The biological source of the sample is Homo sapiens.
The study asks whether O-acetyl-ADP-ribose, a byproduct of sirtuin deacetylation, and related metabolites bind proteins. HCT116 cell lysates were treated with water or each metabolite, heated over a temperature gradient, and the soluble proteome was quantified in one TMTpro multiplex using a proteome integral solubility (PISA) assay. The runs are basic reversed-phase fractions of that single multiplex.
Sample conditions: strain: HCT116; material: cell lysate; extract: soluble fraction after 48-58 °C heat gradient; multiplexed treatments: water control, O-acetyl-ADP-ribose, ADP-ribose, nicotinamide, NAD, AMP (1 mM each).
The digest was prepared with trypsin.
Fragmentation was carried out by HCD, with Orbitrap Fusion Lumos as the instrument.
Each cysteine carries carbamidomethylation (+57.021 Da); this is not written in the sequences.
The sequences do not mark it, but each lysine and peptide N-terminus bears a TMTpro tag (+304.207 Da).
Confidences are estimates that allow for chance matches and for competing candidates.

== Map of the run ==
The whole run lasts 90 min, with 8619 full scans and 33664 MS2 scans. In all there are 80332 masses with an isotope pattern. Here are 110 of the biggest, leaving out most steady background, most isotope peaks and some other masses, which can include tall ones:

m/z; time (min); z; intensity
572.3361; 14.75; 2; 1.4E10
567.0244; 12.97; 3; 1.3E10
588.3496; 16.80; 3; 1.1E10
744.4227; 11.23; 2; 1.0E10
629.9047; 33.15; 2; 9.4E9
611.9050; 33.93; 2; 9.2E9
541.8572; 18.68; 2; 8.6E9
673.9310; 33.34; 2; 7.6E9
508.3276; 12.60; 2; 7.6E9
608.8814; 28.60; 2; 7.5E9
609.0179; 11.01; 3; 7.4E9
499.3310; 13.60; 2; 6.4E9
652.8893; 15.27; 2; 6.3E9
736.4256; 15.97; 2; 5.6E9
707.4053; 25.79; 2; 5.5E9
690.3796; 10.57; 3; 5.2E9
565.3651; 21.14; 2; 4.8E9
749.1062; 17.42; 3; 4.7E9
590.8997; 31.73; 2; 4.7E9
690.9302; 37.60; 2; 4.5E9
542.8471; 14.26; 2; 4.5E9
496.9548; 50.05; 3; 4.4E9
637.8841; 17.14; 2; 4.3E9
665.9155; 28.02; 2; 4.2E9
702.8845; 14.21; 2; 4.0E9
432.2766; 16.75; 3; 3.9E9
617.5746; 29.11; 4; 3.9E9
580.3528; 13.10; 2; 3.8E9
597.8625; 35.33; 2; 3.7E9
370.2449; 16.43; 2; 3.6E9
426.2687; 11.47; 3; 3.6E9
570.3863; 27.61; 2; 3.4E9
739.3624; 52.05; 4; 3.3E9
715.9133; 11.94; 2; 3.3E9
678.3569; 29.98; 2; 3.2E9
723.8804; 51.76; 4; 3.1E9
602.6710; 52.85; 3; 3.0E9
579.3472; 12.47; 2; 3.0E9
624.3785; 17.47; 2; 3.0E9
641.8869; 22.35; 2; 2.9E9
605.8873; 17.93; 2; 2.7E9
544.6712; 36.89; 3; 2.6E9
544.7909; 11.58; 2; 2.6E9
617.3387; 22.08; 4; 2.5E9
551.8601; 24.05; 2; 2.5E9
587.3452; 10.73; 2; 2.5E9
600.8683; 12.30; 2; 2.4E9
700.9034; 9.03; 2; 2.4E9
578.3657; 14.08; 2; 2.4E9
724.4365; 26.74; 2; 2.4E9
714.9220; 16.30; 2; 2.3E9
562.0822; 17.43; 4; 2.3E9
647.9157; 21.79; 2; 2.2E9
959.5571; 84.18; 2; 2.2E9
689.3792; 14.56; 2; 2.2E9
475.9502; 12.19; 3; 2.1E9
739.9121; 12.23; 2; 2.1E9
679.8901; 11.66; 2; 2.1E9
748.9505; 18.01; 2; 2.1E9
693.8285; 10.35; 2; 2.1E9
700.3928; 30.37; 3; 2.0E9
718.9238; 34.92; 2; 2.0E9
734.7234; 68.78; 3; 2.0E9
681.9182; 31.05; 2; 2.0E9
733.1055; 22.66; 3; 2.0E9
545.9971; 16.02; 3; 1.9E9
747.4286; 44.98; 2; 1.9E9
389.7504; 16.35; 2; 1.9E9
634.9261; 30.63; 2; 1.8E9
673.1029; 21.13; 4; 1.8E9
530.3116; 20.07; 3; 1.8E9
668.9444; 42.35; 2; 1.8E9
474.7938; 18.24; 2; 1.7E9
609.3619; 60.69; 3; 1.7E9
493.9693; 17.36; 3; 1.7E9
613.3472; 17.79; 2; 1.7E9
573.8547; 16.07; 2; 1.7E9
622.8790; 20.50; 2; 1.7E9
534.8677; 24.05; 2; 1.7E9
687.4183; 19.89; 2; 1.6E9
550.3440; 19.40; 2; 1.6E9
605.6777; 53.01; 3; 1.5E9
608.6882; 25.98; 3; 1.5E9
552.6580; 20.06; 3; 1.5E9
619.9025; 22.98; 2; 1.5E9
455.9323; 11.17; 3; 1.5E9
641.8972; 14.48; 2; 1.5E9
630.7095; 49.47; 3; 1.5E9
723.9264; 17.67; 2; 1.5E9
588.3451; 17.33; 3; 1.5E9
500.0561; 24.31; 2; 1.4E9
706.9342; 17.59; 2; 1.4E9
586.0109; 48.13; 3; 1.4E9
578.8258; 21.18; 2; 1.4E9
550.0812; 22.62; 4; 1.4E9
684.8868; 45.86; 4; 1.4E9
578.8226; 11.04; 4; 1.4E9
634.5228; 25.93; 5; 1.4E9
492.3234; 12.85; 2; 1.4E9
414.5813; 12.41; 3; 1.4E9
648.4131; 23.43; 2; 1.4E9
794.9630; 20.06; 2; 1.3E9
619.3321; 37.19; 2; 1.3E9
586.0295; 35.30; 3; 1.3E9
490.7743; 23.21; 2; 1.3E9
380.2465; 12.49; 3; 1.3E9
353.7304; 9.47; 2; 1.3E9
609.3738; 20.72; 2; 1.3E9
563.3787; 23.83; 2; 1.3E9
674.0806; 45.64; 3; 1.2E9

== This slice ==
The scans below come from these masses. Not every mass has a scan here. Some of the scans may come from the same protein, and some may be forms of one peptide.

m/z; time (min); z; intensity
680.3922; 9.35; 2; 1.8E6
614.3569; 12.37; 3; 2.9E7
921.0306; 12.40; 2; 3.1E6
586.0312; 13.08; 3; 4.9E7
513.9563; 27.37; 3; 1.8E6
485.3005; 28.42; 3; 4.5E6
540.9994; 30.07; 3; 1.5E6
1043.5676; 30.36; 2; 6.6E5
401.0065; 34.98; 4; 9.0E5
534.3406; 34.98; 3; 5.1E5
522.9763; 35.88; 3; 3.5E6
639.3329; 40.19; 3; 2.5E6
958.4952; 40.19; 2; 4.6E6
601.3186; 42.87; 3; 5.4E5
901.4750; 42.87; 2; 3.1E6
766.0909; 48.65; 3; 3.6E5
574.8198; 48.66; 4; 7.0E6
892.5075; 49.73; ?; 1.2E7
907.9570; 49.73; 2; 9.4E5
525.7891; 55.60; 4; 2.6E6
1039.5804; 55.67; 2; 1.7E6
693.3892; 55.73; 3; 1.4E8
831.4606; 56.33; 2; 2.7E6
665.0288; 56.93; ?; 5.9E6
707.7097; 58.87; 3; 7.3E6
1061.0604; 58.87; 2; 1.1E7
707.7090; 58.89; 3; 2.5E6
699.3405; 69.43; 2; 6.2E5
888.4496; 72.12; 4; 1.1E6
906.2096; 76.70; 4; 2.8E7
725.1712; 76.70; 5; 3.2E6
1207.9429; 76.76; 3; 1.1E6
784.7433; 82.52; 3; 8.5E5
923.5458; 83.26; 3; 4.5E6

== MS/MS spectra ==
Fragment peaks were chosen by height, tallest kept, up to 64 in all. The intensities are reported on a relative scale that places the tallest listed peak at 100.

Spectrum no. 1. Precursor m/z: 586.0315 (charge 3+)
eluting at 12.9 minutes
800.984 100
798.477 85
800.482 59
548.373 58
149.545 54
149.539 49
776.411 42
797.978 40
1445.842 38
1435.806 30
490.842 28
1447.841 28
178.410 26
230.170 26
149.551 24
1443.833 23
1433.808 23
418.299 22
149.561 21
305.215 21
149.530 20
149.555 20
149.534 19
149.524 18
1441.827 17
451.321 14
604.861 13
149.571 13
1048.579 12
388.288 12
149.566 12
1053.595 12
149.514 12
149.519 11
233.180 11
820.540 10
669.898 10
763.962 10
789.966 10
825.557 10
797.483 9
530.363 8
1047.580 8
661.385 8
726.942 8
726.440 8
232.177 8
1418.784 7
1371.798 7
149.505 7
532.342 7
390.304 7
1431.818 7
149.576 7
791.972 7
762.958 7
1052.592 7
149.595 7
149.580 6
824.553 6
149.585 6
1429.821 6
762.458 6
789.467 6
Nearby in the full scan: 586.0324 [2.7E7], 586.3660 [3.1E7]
Proposed peptide: LNEDKPK (99%)
From: Peptidyl-prolyl cis-trans isomerase FKBP3 (FKBP3, Q00688)
Fragment assignments: 305.22 -> cleaved tag | 390.30 -> a1+ | 418.30 -> b1+ | 451.32 -> y1+ | 490.84 -> y3++ | 530.36 -> y2-H2O+ | 532.34 -> b2+ | 548.37 -> y2+ | 604.86 -> b5++ | 661.39 -> b3+ | 669.90 -> y6++ | 776.41 -> b4+

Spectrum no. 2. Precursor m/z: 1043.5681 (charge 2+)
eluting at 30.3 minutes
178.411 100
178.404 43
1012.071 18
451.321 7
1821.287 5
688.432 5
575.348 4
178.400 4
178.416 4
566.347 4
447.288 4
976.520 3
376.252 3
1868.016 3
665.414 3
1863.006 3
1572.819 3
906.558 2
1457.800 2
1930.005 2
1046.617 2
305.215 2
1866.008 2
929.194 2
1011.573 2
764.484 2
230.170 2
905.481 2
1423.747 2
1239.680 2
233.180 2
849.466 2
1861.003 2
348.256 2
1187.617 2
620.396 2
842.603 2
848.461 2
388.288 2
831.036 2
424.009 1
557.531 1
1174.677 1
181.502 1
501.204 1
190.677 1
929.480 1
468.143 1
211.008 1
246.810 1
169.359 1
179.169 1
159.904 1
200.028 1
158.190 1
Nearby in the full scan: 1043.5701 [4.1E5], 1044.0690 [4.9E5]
Proposed peptide: AAQLCGAGM[Oxidation]AAVVDK (99%)
From: Hexokinase-1 (HK1, P19367)
Fragment assignments: 305.22 -> cleaved tag | 348.26 -> a1+ | 376.25 -> b1+ | 447.29 -> b2+ | 451.32 -> y1+ | 566.35 -> y2+ | 575.35 -> b3+ | 665.41 -> y3+ | 688.43 -> b4+ | 764.48 -> y4+ | 848.46 -> b5+ | 905.48 -> b6+ | 906.56 -> y6+ | 976.52 -> b7+ | 1011.57 -> p-CH4SO++ | 1046.62 -> y8-CH4SO+ | 1174.68 -> y10-CH4SO+ | 1187.62 -> b10-CH4SO+

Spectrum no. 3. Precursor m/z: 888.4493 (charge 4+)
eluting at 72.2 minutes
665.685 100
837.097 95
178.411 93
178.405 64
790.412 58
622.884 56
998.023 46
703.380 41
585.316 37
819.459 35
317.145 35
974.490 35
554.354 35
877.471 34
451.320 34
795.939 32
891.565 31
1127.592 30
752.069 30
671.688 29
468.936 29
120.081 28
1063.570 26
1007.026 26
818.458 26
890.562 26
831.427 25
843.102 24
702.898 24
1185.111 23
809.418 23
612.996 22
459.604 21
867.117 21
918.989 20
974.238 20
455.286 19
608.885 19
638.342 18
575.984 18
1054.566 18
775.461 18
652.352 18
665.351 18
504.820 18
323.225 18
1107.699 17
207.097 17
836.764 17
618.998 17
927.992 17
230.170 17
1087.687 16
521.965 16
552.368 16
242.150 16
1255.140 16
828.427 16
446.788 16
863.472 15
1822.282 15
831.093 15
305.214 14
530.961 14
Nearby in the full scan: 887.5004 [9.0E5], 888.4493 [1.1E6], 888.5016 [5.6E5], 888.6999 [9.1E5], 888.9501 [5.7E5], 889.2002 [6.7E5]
Proposed peptide: KGDVVHCWYTGTLQDGTVFDTNIQTS (99%)
From: Peptidyl-prolyl cis-trans isomerase FKBP3 (FKBP3, Q00688)
Fragment assignments: 120.08 -> imm(F) | 207.10 -> y2+ | 242.15 -> int. LQ | 305.21 -> cleaved tag | 317.15 -> y3-H2O+ | 455.29 -> b3++ | 468.94 -> b7+++ | 504.82 -> b4++ | 530.96 -> b8+++ | 554.35 -> b5++ | 585.32 -> b9+++ | 619.00 -> b10+++ | 622.88 -> b6++ | 671.69 -> b12+++ | 702.90 -> b7++ | 752.07 -> b14+++ | 790.41 -> b15+++ | 795.94 -> b8++ | 809.42 -> b16+++ | 843.10 -> b17+++ | 877.47 -> b9++ | 918.99 -> b10-H2O++ | 927.99 -> b10++ | 998.02 -> b12-H2O++ | 1007.03 -> b12++ | 1054.57 -> b13-H2O++ | 1063.57 -> b13++ | 1107.70 -> b5+ | 1127.59 -> b14++ | 1185.11 -> b15++ | 1255.14 -> b17-H2O++

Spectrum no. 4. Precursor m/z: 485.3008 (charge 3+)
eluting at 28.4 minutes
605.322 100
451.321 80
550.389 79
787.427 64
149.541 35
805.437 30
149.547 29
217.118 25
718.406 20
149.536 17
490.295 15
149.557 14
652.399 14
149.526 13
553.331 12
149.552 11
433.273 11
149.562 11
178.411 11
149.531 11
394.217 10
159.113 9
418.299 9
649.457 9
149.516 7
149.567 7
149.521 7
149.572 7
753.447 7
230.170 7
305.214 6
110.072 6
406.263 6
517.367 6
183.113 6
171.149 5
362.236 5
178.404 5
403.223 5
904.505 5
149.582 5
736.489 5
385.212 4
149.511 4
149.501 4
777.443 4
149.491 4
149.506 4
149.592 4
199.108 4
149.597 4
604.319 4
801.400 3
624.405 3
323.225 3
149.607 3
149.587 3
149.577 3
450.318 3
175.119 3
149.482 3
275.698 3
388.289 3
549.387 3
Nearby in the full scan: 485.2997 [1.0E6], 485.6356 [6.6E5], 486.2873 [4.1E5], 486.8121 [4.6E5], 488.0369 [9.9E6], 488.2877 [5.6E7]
Proposed peptide: GAGDLSVVK (99%)
From: Peroxisomal trans-2-enoyl-CoA reductase (PECR, Q9BY49)
Fragment assignments: 275.70 -> y2++ | 305.21 -> cleaved tag | 362.24 -> b1+ | 433.27 -> b2+ | 451.32 -> y1+ | 490.30 -> b3+ | 550.39 -> y2+ | 605.32 -> b4+ | 649.46 -> y3+ | 718.41 -> b5+ | 736.49 -> y4+ | 777.44 -> a6+ | 787.43 -> b6-H2O+ | 805.44 -> b6+ | 904.51 -> b7+

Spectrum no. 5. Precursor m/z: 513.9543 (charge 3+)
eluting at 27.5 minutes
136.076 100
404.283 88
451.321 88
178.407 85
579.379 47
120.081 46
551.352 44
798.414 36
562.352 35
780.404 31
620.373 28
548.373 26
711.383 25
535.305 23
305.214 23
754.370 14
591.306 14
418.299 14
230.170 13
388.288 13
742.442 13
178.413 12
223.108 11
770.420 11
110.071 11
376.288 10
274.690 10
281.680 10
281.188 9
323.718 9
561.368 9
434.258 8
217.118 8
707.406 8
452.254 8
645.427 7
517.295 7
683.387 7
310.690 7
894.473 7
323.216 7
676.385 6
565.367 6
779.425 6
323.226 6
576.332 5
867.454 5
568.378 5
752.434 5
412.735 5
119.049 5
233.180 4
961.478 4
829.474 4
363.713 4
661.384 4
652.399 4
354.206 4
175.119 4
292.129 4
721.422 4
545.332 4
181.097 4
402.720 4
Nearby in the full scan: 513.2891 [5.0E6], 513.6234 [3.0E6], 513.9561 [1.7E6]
Proposed peptide: VFCSYQK (99%)
From: Coiled-coil domain-containing protein R3HCC1L (R3HCC1L, Q7Z5L2)
Fragment assignments: 120.08 -> imm(F) | 136.08 -> imm(Y) | 281.68 -> y2-NH3++ | 292.13 -> int. YQ | 305.21 -> cleaved tag | 376.29 -> a1+ | 404.28 -> b1+ | 451.32 -> y1+ | 551.35 -> b2+ | 561.37 -> y2-H2O+ | 562.35 -> y2-NH3+ | 579.38 -> y2+ | 683.39 -> a3+ | 711.38 -> b3+ | 742.44 -> y3+ | 770.42 -> a4+ | 780.40 -> b4-H2O+ | 798.41 -> b4+ | 829.47 -> y4+ | 961.48 -> b5+

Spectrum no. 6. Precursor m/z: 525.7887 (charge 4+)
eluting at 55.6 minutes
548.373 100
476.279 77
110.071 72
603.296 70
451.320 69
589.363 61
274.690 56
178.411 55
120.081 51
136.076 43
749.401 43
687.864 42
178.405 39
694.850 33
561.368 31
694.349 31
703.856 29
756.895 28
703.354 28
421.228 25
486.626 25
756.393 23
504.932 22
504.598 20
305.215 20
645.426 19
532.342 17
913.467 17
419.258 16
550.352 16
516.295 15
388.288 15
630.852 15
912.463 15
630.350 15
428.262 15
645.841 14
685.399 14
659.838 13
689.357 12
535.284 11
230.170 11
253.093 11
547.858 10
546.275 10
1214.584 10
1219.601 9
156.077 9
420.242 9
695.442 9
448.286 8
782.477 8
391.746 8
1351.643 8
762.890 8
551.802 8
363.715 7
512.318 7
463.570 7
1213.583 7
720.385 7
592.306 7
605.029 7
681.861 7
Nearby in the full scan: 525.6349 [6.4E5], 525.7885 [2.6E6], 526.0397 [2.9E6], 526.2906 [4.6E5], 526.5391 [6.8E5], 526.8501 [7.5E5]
Proposed peptide: NGIHDLDNISFPK + a sodium ion in place of a proton (+21.982 Da) (site open) (90%)
From: Proteasome subunit beta type-2 (PSMB2, P49721)
Fragment assignments: 110.07 -> imm(H) | 120.08 -> imm(F) | 253.09 -> int. HD | 274.69 -> y2++ | 305.22 -> cleaved tag | 363.72 -> b4++ | 419.26 -> b1+ | 421.23 -> b5++ | 448.29 -> y5++ | 451.32 -> y1+ | 476.28 -> b2+ | 504.60 -> y10+++ | 504.93 -> y10+++ 13C | 546.28 -> b7++ | 548.37 -> y2+ | 561.37 -> a3+ | 589.36 -> b3+ | 603.30 -> b8++ | 630.35 -> y8++ | 630.85 -> y8++ 13C | 659.84 -> b9++ | 687.86 -> y9++ | 694.35 -> b10-H2O++ | 694.85 -> b10-H2O++ 13C | 695.44 -> y3+ | 703.35 -> b10++ | 703.86 -> b10++ 13C | 756.39 -> y10++ | 756.90 -> y10++ 13C | 782.48 -> y4+

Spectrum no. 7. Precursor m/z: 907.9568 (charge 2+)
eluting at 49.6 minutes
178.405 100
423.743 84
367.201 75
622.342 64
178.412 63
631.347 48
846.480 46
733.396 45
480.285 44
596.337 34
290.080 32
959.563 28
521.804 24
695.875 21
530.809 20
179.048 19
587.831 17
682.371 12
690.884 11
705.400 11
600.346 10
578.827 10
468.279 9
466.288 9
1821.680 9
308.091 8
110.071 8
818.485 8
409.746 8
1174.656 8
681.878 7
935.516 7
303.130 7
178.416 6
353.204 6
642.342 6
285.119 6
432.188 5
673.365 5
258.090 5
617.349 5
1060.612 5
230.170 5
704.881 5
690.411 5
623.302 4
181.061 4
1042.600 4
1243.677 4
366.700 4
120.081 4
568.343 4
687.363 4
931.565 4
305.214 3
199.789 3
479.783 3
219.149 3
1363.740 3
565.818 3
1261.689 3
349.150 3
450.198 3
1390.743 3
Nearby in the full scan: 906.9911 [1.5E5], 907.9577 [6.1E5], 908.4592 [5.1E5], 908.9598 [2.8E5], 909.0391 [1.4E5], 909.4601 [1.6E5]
Proposed peptide: YQHLITNSFVEC (99%)
From: E3 ubiquitin-protein ligase ARIH1 (ARIH1, Q9Y4X5)
Fragment assignments: 110.07 -> imm(H) | 120.08 -> imm(F) | 179.05 -> y1+ | 285.12 -> int. TNS-H2O | 290.08 -> y2-H2O+ | 303.13 -> int. TNS | 305.21 -> cleaved tag | 308.09 -> y2+ | 349.15 -> int. NSF | 450.20 -> int. TNSF | 468.28 -> b1+ | 521.80 -> b6-H2O++ | 530.81 -> b6++ | 568.34 -> a2+ | 578.83 -> b7-H2O++ | 587.83 -> b7++ | 596.34 -> b2+ | 622.34 -> b8-H2O++ | 631.35 -> b8++ | 695.88 -> b9-H2O++ | 704.88 -> b9++ | 705.40 -> a3+ | 733.40 -> b3+ | 818.49 -> a4+ | 846.48 -> b4+ | 931.57 -> a5+ | 959.56 -> b5+ | 1042.60 -> b6-H2O+ | 1060.61 -> b6+ | 1174.66 -> b7+ | 1243.68 -> b8-H2O+ | 1261.69 -> b8+ | 1390.74 -> b9-H2O+

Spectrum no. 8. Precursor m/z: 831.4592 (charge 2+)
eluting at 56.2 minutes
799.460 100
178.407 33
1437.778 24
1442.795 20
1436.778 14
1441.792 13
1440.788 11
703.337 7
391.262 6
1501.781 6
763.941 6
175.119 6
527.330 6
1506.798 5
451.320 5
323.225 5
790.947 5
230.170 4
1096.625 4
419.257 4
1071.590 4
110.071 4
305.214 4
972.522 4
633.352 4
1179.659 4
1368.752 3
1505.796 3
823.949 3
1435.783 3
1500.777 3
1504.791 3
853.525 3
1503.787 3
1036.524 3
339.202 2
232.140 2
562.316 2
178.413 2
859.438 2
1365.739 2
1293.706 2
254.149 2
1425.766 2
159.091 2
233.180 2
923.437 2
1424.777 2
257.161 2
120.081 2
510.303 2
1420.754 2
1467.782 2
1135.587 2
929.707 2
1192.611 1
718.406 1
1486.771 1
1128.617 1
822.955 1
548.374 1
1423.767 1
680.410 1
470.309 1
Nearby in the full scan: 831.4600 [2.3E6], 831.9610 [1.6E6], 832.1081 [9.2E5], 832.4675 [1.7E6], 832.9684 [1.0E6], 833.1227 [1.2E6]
Proposed peptide: NM[Oxidation]GWNLVGPVVR (90%)
From: Glomulin (GLMN, Q92990)
Fragment assignments: 159.09 -> imm(W) | 175.12 -> y1+ | 257.16 -> y2-NH3+ | 305.21 -> cleaved tag | 391.26 -> a1+ | 419.26 -> b1+ | 470.31 -> y4+ | 510.30 -> y5-NH3+ | 527.33 -> y5+ | 799.46 -> p-CH4SO++ | 853.53 -> y8+ | 859.44 -> b5-CH4SO+ | 923.44 -> b5+ | 972.52 -> b6-CH4SO+ | 1036.52 -> b6+ | 1071.59 -> b7-CH4SO+ | 1096.63 -> y10+ | 1128.62 -> b8-CH4SO+ | 1135.59 -> b7+ | 1179.66 -> y11-CH4SO+ | 1192.61 -> b8+

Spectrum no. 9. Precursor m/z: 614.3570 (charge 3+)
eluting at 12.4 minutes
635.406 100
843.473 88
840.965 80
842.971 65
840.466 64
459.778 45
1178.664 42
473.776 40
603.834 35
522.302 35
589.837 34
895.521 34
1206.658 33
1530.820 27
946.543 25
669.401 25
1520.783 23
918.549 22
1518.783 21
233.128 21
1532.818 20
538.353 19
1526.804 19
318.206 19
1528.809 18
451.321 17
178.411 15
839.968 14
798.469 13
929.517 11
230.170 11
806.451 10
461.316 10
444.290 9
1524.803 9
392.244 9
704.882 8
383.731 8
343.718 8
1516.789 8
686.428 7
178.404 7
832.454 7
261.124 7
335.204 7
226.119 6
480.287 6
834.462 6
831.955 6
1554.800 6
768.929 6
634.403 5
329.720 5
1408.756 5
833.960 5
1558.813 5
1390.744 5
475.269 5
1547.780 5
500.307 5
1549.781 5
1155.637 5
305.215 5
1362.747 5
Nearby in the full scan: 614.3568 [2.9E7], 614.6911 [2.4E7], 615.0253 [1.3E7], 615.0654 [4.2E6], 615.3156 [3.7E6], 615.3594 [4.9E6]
Proposed peptide: RPQPYPYPSK (99%)
From: Thioredoxin-related transmembrane protein 1 (TMX1, Q9H3N1)
Fragment assignments: 305.22 -> cleaved tag | 318.21 -> y3++ | 335.20 -> b3-NH3++ | 343.72 -> b3++ | 383.73 -> b4-NH3++ | 392.24 -> b4++ | 451.32 -> y1+ | 461.32 -> b1+ | 473.78 -> b5++ | 522.30 -> b6++ | 538.35 -> y2+ | 603.83 -> b7++ | 635.41 -> y3+ | 669.40 -> b3-NH3+ | 686.43 -> b3+ | 798.47 -> y4+ | 895.52 -> y5+ | 918.55 -> a5+ | 929.52 -> b5-NH3+ | 946.54 -> b5+ | 1155.64 -> y7+ | 1178.66 -> a7+ | 1206.66 -> b7+ | 1362.75 -> y9-H2O+ | 1390.74 -> b9+

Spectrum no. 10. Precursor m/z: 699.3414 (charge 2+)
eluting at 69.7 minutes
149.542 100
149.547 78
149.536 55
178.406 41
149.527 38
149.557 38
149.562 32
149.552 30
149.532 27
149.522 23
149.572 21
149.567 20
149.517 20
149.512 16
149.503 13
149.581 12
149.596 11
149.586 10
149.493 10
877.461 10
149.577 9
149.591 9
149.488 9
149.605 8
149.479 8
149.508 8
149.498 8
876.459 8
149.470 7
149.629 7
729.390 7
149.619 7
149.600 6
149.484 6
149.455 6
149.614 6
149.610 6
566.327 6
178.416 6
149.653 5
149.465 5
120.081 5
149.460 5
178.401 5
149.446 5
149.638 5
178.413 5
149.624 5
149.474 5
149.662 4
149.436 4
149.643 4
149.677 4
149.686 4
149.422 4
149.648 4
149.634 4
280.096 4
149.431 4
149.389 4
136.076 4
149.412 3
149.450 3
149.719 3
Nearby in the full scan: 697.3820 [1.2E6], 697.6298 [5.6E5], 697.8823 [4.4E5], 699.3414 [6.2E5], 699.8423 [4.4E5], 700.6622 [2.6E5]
Proposed peptide: no confident match

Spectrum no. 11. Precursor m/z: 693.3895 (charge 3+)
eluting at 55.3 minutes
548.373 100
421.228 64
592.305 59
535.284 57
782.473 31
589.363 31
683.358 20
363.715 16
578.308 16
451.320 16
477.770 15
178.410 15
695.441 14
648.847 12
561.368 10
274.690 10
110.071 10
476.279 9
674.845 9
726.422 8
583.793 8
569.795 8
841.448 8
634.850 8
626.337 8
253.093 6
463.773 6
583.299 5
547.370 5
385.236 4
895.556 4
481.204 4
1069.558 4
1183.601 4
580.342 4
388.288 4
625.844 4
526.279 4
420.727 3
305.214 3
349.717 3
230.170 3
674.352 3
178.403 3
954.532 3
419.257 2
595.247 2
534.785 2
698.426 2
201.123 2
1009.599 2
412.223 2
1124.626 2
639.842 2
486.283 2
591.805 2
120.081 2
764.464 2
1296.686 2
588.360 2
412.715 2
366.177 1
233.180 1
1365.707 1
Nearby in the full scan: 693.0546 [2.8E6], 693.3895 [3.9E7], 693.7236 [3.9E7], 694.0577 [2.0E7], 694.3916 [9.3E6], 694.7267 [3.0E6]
Against scan 6, the neutral mass is about 21.98 Da lighter. Recurring here: scan 6's b3+, b4++, b5++, y1+, y2+, y2++, y3+ and y4+. Moved by the same mass, divided by the ion's charge: that scan's b7++ to 535.28, b8++ to 592.31, b9++ to 648.85.
Proposed peptide: NGIHDLDNISFPK (99%)
From: Proteasome subunit beta type-2 (PSMB2, P49721)
Fragment assignments: 110.07 -> imm(H) | 120.08 -> imm(F) | 201.12 -> int. IS | 253.09 -> int. HD | 274.69 -> y2++ | 305.21 -> cleaved tag | 363.72 -> b4++ | 366.18 -> int. IHD | 412.22 -> b5-H2O++ | 412.72 -> b5-NH3++ | 419.26 -> b1+ | 421.23 -> b5++ | 451.32 -> y1+ | 476.28 -> b2+ | 477.77 -> b6++ | 481.20 -> int. HDLD | 526.28 -> b7-H2O++ | 535.28 -> b7++ | 548.37 -> y2+ | 561.37 -> a3+ | 583.30 -> b8-H2O++ | 583.79 -> b8-NH3++ | 589.36 -> b3+ | 592.31 -> b8++ | 639.84 -> b9-H2O++ | 648.85 -> b9++ | 683.36 -> b10-H2O++ | 695.44 -> y3+ | 698.43 -> a4+ | 726.42 -> b4+ | 764.46 -> y4-H2O+ | 782.47 -> y4+ | 841.45 -> b5+ | 895.56 -> y5+ | 954.53 -> b6+ | 1009.60 -> y6+ | 1069.56 -> b7+ | 1124.63 -> y7+ | 1183.60 -> b8+ | 1296.69 -> b9+ | 1365.71 -> b10-H2O+

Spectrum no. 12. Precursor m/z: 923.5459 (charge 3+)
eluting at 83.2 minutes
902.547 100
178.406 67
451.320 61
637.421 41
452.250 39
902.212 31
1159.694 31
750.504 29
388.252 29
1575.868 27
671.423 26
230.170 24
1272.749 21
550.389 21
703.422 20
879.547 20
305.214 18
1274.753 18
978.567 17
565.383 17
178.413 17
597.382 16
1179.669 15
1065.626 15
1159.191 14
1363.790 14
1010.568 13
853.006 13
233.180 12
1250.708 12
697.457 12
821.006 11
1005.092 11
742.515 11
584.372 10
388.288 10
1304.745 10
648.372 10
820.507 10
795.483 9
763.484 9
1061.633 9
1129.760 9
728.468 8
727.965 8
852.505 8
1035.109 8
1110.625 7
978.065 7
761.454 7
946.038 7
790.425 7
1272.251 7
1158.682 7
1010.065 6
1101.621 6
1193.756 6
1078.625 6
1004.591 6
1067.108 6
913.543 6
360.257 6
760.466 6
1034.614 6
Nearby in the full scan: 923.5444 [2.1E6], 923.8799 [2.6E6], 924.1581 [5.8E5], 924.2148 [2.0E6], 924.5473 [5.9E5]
Proposed peptide: M[Oxidation]PVIKPDIANWELSVK (99%)
From: Propionyl-CoA carboxylase alpha chain, mitochondrial (PCCA, P05165)
Fragment assignments: 305.21 -> cleaved tag | 451.32 -> y1+ | 452.25 -> b1+ | 550.39 -> y2+ | 584.37 -> b3-CH4SO+ | 597.38 -> b5++ | 637.42 -> y3+ | 648.37 -> b3+ | 697.46 -> b4-CH4SO+ | 703.42 -> b7++ | 742.52 -> int. PVIK | 750.50 -> y4+ | 761.45 -> b4+ | 795.48 -> b9++ | 852.51 -> b10++ | 853.01 -> b10++ 13C | 879.55 -> y5+ | 902.21 -> p-CH4SO+++ | 1004.59 -> y12++ | 1005.09 -> y12++ 13C | 1010.07 -> b12++ | 1010.57 -> b12++ 13C | 1065.63 -> y6+ | 1129.76 -> b5-CH4SO+ | 1159.19 -> y15++ | 1159.69 -> y15++ 13C | 1179.67 -> y7+ | 1193.76 -> b5+ | 1250.71 -> y8+ | 1363.79 -> y9+ | 1575.87 -> y11+

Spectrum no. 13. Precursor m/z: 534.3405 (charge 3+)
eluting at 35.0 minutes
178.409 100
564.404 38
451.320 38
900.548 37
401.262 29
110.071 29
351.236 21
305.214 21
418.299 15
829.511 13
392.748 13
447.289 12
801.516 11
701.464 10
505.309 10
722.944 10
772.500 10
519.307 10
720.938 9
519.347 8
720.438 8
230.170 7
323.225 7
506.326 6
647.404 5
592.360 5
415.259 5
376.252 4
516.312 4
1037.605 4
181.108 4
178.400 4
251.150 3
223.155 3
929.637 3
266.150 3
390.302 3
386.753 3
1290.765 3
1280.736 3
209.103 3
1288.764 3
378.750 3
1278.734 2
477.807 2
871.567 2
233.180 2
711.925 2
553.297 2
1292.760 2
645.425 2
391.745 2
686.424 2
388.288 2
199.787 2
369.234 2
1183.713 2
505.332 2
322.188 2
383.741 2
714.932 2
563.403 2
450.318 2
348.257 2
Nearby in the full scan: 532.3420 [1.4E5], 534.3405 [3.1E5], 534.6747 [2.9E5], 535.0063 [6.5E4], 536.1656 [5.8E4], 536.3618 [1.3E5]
Proposed peptide: LTQT[Dehydrated]VAHLK (90%)
From: Ubiquitin-like protein ISG15 (ISG15, P05161)
Fragment assignments: 110.07 -> imm(H) | 181.11 -> int. AH-CO | 209.10 -> int. AH | 223.16 -> int. HL-CO | 251.15 -> int. HL | 305.21 -> cleaved tag | 322.19 -> int. AHL | 351.24 -> y3++ | 386.75 -> y4++ | 390.30 -> a1+ | 418.30 -> b1+ | 451.32 -> y1+ | 477.81 -> y6++ | 519.31 -> b7++ | 519.35 -> b2+ | 564.40 -> y2+ | 592.36 -> y8++ | 647.40 -> b3+ | 701.46 -> y3+ | 772.50 -> y4+ | 801.52 -> a5+ | 829.51 -> b5+ | 871.57 -> y5+ | 900.55 -> b6+ | 1037.61 -> b7+ | 1183.71 -> y8+

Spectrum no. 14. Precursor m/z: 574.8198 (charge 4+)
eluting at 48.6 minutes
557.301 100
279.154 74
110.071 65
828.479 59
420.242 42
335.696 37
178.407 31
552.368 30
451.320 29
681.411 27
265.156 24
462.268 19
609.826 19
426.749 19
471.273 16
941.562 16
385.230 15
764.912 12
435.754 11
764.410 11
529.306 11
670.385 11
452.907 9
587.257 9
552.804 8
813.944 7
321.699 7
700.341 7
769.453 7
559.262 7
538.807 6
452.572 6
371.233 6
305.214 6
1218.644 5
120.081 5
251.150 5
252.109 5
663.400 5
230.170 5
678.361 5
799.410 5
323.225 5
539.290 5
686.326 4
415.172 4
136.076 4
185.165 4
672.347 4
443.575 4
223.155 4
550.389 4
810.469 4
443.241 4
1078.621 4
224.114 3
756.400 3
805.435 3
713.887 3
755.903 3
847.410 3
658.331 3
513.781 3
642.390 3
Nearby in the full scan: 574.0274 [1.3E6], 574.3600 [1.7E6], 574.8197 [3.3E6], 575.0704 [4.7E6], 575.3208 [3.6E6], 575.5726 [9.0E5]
Proposed peptide: DHLVTAYNHLFETK (99%)
From: Peptidyl-prolyl cis-trans isomerase FKBP3 (FKBP3, Q00688)
Fragment assignments: 110.07 -> imm(H) | 120.08 -> imm(F) | 136.08 -> imm(Y) | 223.16 -> int. HL-CO | 224.11 -> int. NH-CO | 251.15 -> int. HL | 252.11 -> int. NH | 279.15 -> b2++ | 305.21 -> cleaved tag | 335.70 -> b3++ | 385.23 -> b4++ | 415.17 -> int. YNH | 420.24 -> b1+ | 426.75 -> b5-H2O++ | 435.75 -> b5++ | 451.32 -> y1+ | 452.57 -> b9+++ | 452.91 -> b9+++ 13C | 462.27 -> b6-H2O++ | 471.27 -> b6++ | 529.31 -> a2+ | 539.29 -> b11+++ | 552.37 -> y2+ | 552.80 -> b7++ | 557.30 -> b2+ | 609.83 -> b8++ | 642.39 -> a3+ | 663.40 -> y3-H2O+ | 670.39 -> b3+ | 678.36 -> b9++ | 681.41 -> y3+ | 713.89 -> y9++ | 755.90 -> y10-NH3++ | 756.40 -> y10-NH3++ 13C | 764.41 -> y10++ | 764.91 -> y10++ 13C | 769.45 -> b4+ | 805.44 -> y11-NH3++ | 810.47 -> y4-H2O+ | 813.94 -> y11++ | 828.48 -> y4+ | 941.56 -> y5+ | 1078.62 -> y6+ | 1218.64 -> b8+

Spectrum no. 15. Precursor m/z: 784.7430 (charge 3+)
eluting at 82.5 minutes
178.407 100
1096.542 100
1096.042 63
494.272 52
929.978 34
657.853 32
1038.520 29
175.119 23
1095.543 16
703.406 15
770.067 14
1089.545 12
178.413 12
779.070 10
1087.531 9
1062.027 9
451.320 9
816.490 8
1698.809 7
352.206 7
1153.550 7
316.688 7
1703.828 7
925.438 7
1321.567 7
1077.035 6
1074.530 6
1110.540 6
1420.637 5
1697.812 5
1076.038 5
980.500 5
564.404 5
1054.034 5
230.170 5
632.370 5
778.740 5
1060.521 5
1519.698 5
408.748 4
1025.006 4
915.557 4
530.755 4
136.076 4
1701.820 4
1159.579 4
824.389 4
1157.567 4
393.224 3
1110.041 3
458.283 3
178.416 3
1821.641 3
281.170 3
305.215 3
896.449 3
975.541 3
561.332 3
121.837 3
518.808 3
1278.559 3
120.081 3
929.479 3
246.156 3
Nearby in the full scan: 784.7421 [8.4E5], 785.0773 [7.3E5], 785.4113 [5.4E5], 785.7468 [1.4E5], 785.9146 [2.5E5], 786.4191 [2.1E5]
Proposed peptide: GAQAAIVVYDITNTDTFAR, carrying a sodium ion in place of a proton (+21.982 Da) at an undetermined site (90%)
From: Ras-related protein Rab-5C (RAB5C, P51148)
Fragment assignments: 120.08 -> imm(F) | 136.08 -> imm(Y) | 175.12 -> y1+ | 246.16 -> y2+ | 305.22 -> cleaved tag | 393.22 -> y3+ | 494.27 -> y4+ | 561.33 -> b3+ | 632.37 -> b4+ | 703.41 -> b5+ | 778.74 -> p-H2O+++ | 779.07 -> p-NH3+++ | 816.49 -> b6+ | 824.39 -> y7+ | 896.45 -> y16++ | 915.56 -> b7+ | 925.44 -> y8+ | 1038.52 -> y9+ | 1321.57 -> y11-NH3+ | 1420.64 -> y12-NH3+ | 1519.70 -> y13-NH3+ | 1703.83 -> y15-NH3+

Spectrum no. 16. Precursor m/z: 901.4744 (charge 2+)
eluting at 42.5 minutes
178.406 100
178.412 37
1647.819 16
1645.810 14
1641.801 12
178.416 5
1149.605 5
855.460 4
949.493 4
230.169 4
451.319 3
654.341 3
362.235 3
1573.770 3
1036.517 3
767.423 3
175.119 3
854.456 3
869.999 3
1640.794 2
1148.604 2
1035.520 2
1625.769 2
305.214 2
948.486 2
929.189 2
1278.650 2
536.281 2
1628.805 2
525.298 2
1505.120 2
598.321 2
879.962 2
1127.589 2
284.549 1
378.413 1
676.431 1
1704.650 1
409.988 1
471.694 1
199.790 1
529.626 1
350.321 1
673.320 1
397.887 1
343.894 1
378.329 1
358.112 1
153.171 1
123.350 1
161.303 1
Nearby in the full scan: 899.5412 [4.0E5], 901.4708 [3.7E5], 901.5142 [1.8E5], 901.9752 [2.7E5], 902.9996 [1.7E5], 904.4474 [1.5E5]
Proposed peptide: GYELSPTAAANFTR (85%)
From: Proteasome subunit beta type-2 (PSMB2, P49721)
Fragment assignments: 175.12 -> y1+ | 305.21 -> cleaved tag | 362.24 -> b1+ | 525.30 -> b2+ | 654.34 -> b3+ | 767.42 -> b4+ | 854.46 -> b5+ | 948.49 -> y9+ | 1035.52 -> y10+ | 1148.60 -> y11+

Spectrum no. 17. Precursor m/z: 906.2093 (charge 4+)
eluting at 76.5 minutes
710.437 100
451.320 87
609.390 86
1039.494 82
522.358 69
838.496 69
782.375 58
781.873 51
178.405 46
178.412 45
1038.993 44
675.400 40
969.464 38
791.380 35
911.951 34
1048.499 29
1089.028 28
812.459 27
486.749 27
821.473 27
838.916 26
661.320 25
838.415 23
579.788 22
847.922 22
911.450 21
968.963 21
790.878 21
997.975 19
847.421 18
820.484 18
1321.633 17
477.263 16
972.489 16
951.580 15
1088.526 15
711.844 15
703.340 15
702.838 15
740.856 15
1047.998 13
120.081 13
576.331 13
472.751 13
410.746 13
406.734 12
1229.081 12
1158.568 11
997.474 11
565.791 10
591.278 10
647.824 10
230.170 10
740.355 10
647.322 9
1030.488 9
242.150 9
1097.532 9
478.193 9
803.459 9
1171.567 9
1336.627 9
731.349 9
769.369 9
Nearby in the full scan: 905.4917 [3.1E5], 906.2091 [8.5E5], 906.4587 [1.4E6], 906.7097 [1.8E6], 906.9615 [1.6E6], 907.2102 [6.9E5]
Proposed peptide: GDVVHCWYTGTLQDGTVFDTNIQTSAK (99%)
From: Peptidyl-prolyl cis-trans isomerase FKBP3 (FKBP3, Q00688)
Fragment assignments: 120.08 -> imm(F) | 242.15 -> int. LQ | 406.73 -> b5++ | 410.75 -> y5-H2O++ | 451.32 -> y1+ | 477.26 -> b2+ | 478.19 -> int. FDTN | 486.75 -> b6++ | 522.36 -> y2+ | 576.33 -> b3+ | 579.79 -> b7++ | 609.39 -> y3+ | 661.32 -> b8++ | 675.40 -> b4+ | 702.84 -> b9-H2O++ | 703.34 -> b9-H2O++ 13C | 710.44 -> y4+ | 711.84 -> b9++ | 731.35 -> b10-H2O++ | 740.36 -> b10++ | 740.86 -> b10++ 13C | 781.87 -> b11-H2O++ | 782.38 -> b11-H2O++ 13C | 790.88 -> b11++ | 791.38 -> b11++ 13C | 812.46 -> b5+ | 820.48 -> y5-H2O+ | 821.47 -> y5-NH3+ | 838.42 -> b12-H2O++ | 838.50 -> y5+ | 838.92 -> b12-H2O++ 13C | 847.42 -> b12++ | 847.92 -> b12++ 13C | 911.45 -> b13++ | 911.95 -> b13++ 13C | 951.58 -> y6+ | 968.96 -> b14++ | 969.46 -> b14++ 13C | 972.49 -> b6+ | 997.47 -> b15++ | 997.98 -> b15++ 13C | 1038.99 -> b16-H2O++ | 1039.49 -> b16-NH3++ | 1048.00 -> b16++ | 1048.50 -> b16++ 13C | 1088.53 -> b17-H2O++ | 1089.03 -> b17-NH3++ | 1097.53 -> b17++ | 1158.57 -> b7+ | 1321.63 -> b8+

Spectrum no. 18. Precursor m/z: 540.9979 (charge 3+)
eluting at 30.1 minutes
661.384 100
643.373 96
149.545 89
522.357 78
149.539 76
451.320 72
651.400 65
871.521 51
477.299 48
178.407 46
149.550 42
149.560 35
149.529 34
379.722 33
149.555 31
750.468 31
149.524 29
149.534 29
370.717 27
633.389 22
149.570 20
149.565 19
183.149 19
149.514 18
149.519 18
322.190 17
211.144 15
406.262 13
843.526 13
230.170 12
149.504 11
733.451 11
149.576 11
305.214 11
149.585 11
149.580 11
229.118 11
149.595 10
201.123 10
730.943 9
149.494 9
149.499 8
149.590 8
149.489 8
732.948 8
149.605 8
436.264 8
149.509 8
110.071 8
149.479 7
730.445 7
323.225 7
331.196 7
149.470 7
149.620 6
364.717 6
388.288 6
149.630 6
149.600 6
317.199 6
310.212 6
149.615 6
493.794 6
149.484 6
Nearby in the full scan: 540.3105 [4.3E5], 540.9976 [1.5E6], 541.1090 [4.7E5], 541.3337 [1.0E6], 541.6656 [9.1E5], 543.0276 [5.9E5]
Proposed peptide: TAPSPLVEAK (99%)
From: DENN domain-containing protein 1A (DENND1A, Q8TEH3)
Fragment assignments: 183.15 -> int. PL-CO | 201.12 -> int. VE-CO | 211.14 -> int. PL | 229.12 -> int. VE | 305.21 -> cleaved tag | 310.21 -> int. PLV | 317.20 -> y3-H2O++ | 406.26 -> b1+ | 451.32 -> y1+ | 477.30 -> b2+ | 522.36 -> y2+ | 633.39 -> y3-H2O+ | 643.37 -> b4-H2O+ | 651.40 -> y3+ | 661.38 -> b4+ | 750.47 -> y4+ | 843.53 -> a6+ | 871.52 -> b6+

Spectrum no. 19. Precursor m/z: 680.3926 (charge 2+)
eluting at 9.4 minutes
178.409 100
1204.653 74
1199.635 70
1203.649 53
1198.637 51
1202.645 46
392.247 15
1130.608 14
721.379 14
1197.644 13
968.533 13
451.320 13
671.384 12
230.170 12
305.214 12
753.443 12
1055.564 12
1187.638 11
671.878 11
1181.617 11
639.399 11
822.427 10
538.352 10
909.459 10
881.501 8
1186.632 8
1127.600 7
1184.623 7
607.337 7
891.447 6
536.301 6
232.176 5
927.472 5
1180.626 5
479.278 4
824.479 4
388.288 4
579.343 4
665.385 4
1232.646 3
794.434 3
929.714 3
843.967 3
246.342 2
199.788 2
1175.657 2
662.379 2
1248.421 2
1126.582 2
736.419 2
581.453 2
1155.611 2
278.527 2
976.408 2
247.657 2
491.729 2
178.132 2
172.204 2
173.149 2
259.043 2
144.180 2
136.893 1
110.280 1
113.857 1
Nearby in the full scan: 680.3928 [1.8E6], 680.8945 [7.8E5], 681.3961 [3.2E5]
Proposed peptide: SSGANTSK (99%)
From: Trimethylguanosine synthase (TGS1, Q96RS0)
Fragment assignments: 305.21 -> cleaved tag | 392.25 -> b1+ | 451.32 -> y1+ | 479.28 -> b2+ | 536.30 -> b3+ | 538.35 -> y2+ | 579.34 -> a4+ | 607.34 -> b4+ | 639.40 -> y3+ | 671.38 -> p-H2O++ | 671.88 -> p-NH3++ | 721.38 -> b5+ | 736.42 -> y4-NH3+ | 753.44 -> y4+ | 794.43 -> a6+ | 822.43 -> b6+ | 824.48 -> y5+ | 881.50 -> y6+ | 891.45 -> b7-H2O+ | 909.46 -> b7+ | 968.53 -> y7+

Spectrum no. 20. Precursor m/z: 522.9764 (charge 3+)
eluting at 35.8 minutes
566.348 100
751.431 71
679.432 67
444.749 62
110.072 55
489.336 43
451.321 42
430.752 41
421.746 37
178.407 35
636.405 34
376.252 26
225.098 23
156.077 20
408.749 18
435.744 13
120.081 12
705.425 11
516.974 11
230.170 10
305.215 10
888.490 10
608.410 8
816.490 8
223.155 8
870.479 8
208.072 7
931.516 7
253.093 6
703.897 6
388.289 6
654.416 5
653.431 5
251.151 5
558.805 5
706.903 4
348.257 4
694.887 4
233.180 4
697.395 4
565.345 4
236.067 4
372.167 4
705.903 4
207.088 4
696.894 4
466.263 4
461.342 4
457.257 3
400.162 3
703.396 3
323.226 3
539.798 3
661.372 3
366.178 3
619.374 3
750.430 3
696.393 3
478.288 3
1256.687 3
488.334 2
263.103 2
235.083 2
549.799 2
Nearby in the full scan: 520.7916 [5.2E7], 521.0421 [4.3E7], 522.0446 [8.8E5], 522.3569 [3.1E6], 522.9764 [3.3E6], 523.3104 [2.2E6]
Proposed peptide: ALHDFIDK (99%)
From: a variant or close relative of Hexokinase-1 (HK1, P19367)
Fragment assignments: 110.07 -> imm(H) | 120.08 -> imm(F) | 223.16 -> int. LH-CO | 225.10 -> int. HD-CO | 251.15 -> int. LH | 253.09 -> int. HD | 263.10 -> int. DF | 305.22 -> cleaved tag | 348.26 -> a1+ | 366.18 -> int. LHD | 376.25 -> b1+ | 400.16 -> int. HDF | 435.74 -> b5-H2O++ | 444.75 -> b5++ | 451.32 -> y1+ | 461.34 -> a2+ | 489.34 -> b2+ | 516.97 -> p-H2O+++ | 539.80 -> y6++ | 549.80 -> b7-H2O++ | 558.81 -> b7++ | 566.35 -> y2+ | 679.43 -> y3+ | 870.48 -> b5-H2O+ | 888.49 -> b5+

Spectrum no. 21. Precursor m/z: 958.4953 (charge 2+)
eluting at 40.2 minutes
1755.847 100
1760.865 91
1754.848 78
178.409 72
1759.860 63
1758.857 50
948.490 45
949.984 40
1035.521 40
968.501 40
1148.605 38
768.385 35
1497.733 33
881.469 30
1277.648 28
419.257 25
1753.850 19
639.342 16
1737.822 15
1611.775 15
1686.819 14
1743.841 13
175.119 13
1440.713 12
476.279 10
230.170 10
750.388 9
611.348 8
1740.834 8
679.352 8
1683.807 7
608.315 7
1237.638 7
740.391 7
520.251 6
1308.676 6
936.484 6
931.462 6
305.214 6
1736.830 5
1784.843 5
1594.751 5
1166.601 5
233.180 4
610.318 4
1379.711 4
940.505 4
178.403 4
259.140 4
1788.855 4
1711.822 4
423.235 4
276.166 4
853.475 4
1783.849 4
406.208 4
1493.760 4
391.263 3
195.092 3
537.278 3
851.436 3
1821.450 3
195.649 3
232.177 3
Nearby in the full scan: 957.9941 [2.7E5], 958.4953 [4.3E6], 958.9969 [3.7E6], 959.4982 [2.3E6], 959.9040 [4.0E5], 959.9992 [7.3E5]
Compared with scan 16, the neutral mass is about 114.04 Da heavier. The peaks in common include scan 16's y1+, y9+, y10+ and y11+. Moved by the same mass: that scan's b1+ to 476.28 (b2+ here), b2+ to 639.34 (b3+ here), b3+ to 768.39 (b4+ here), b4+ to 881.47 (b5+ here), b5+ to 968.50 (b6+ here).
Proposed peptide: NGYELSPTAAANFTR (99%)
From: Proteasome subunit beta type-2 (PSMB2, P49721)
Fragment assignments: 175.12 -> y1+ | 259.14 -> y2-NH3+ | 276.17 -> y2+ | 305.21 -> cleaved tag | 391.26 -> a1+ | 406.21 -> y3-NH3+ | 419.26 -> b1+ | 423.24 -> y3+ | 476.28 -> b2+ | 520.25 -> y4-NH3+ | 537.28 -> y4+ | 608.32 -> y5+ | 611.35 -> a3+ | 639.34 -> b3+ | 679.35 -> y6+ | 740.39 -> a4+ | 750.39 -> y7+ | 768.39 -> b4+ | 851.44 -> y8+ | 853.48 -> a5+ | 881.47 -> b5+ | 931.46 -> y9-NH3+ | 940.51 -> a6+ | 948.49 -> y9+ | 949.98 -> p-NH3++ | 968.50 -> b6+ | 1035.52 -> y10+ | 1148.61 -> y11+ | 1166.60 -> b8+ | 1237.64 -> b9+ | 1277.65 -> y12+ | 1308.68 -> b10+ | 1379.71 -> b11+ | 1440.71 -> y13+ | 1493.76 -> b12+ | 1497.73 -> y14+

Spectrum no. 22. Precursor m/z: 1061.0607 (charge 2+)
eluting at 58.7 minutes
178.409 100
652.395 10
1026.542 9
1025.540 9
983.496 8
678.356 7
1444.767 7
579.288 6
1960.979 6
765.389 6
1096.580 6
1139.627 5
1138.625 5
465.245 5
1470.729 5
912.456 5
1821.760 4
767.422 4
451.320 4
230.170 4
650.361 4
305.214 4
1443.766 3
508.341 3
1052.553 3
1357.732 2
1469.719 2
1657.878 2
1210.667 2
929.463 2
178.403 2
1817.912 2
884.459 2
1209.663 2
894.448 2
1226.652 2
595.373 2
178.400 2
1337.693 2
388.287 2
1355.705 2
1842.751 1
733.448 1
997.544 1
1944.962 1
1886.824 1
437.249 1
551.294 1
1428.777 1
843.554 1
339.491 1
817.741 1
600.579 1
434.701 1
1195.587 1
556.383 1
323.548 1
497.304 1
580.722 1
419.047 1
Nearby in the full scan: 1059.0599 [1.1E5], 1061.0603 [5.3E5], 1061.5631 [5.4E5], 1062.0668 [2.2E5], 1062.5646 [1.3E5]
Proposed peptide: CNVSFLLSEDGSGK (99%)
From: Hexokinase-1 (HK1, P19367)
Fragment assignments: 305.21 -> cleaved tag | 437.25 -> a1+ | 451.32 -> y1+ | 465.25 -> b1+ | 508.34 -> y2+ | 551.29 -> a2+ | 579.29 -> b2+ | 595.37 -> y3+ | 650.36 -> a3+ | 652.40 -> y4+ | 678.36 -> b3+ | 765.39 -> b4+ | 767.42 -> y5+ | 884.46 -> a5+ | 894.45 -> b5-H2O+ | 912.46 -> b5+ | 983.50 -> y7+ | 997.54 -> a6+ | 1025.54 -> b6+ | 1026.54 -> b6+ 13C | 1052.55 -> p-NH3++ | 1096.58 -> y8+ | 1138.63 -> b7+ | 1139.63 -> b7+ 13C | 1209.66 -> y9+ | 1210.67 -> y9+ 13C | 1443.77 -> y11+ | 1469.72 -> b10+

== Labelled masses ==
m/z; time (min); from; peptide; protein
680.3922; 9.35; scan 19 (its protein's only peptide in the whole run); SSGANTSK; TGS1 (rests on one peptide)
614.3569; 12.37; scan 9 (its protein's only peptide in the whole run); RPQPYPYPSK; TMX1 (rests on one peptide)
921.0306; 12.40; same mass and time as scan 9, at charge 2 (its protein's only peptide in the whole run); RPQPYPYPSK; TMX1 (rests on one peptide)
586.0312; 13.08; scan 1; LNEDKPK; FKBP3
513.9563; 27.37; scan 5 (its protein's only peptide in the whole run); VFCSYQK; R3HCC1L (rests on one peptide)
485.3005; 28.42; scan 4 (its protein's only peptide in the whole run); GAGDLSVVK; PECR (rests on one peptide)
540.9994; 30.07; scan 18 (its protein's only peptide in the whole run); TAPSPLVEAK; DENND1A (rests on one peptide)
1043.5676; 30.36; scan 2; AAQLCGAGM[Oxidation]AAVVDK; HK1
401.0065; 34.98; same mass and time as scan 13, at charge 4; LTQT[Dehydrated]VAHLK; ISG15
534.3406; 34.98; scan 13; LTQT[Dehydrated]VAHLK; ISG15
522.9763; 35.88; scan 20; ALHDFIDK; a variant or close relative of HK1
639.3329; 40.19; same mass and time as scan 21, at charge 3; NGYELSPTAAANFTR; PSMB2
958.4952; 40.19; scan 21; NGYELSPTAAANFTR; PSMB2
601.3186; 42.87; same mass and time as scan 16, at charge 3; GYELSPTAAANFTR; PSMB2
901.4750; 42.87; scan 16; GYELSPTAAANFTR; PSMB2
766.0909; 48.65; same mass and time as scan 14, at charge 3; DHLVTAYNHLFETK; FKBP3
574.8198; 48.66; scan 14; DHLVTAYNHLFETK; FKBP3
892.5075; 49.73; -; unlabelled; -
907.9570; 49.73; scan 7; YQHLITNSFVEC; ARIH1
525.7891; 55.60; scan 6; NGIHDLDNISFPK + a sodium ion in place of a proton (+21.982 Da) (site open); PSMB2
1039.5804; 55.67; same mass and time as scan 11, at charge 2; NGIHDLDNISFPK; PSMB2
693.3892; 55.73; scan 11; NGIHDLDNISFPK; PSMB2
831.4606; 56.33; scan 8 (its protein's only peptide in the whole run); NM[Oxidation]GWNLVGPVVR; GLMN (rests on one peptide)
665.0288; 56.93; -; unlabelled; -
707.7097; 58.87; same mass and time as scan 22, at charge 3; CNVSFLLSEDGSGK; HK1
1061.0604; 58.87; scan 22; CNVSFLLSEDGSGK; HK1
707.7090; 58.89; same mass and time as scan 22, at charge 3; CNVSFLLSEDGSGK; HK1
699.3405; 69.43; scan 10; unlabelled; -
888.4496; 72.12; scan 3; KGDVVHCWYTGTLQDGTVFDTNIQTS; FKBP3
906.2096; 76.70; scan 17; GDVVHCWYTGTLQDGTVFDTNIQTSAK; FKBP3
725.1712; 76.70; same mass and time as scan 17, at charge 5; GDVVHCWYTGTLQDGTVFDTNIQTSAK; FKBP3
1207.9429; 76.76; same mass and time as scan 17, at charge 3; GDVVHCWYTGTLQDGTVFDTNIQTSAK; FKBP3
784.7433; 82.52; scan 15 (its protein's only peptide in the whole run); GAQAAIVVYDITNTDTFAR + a sodium ion in place of a proton (+21.982 Da) (site open); RAB5C (rests on one peptide)
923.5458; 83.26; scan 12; M[Oxidation]PVIKPDIANWELSVK; PCCA

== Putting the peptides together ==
- Scans 1, 3, 14 and 17: 4 peptides of Peptidyl-prolyl cis-trans isomerase FKBP3 (FKBP3, Q00688). These scans cover residues 57-70, 90-96 and 127-154 of its 224 residues.
- Scans 2, 20 and 22: 3 peptides of Hexokinase-1 (HK1, P19367) or of its close relatives.
- Scans 6, 11, 16 and 21: 3 peptides of Proteasome subunit beta type-2 (PSMB2, P49721). These scans cover residues 71-85 and 186-198 of its 201 residues.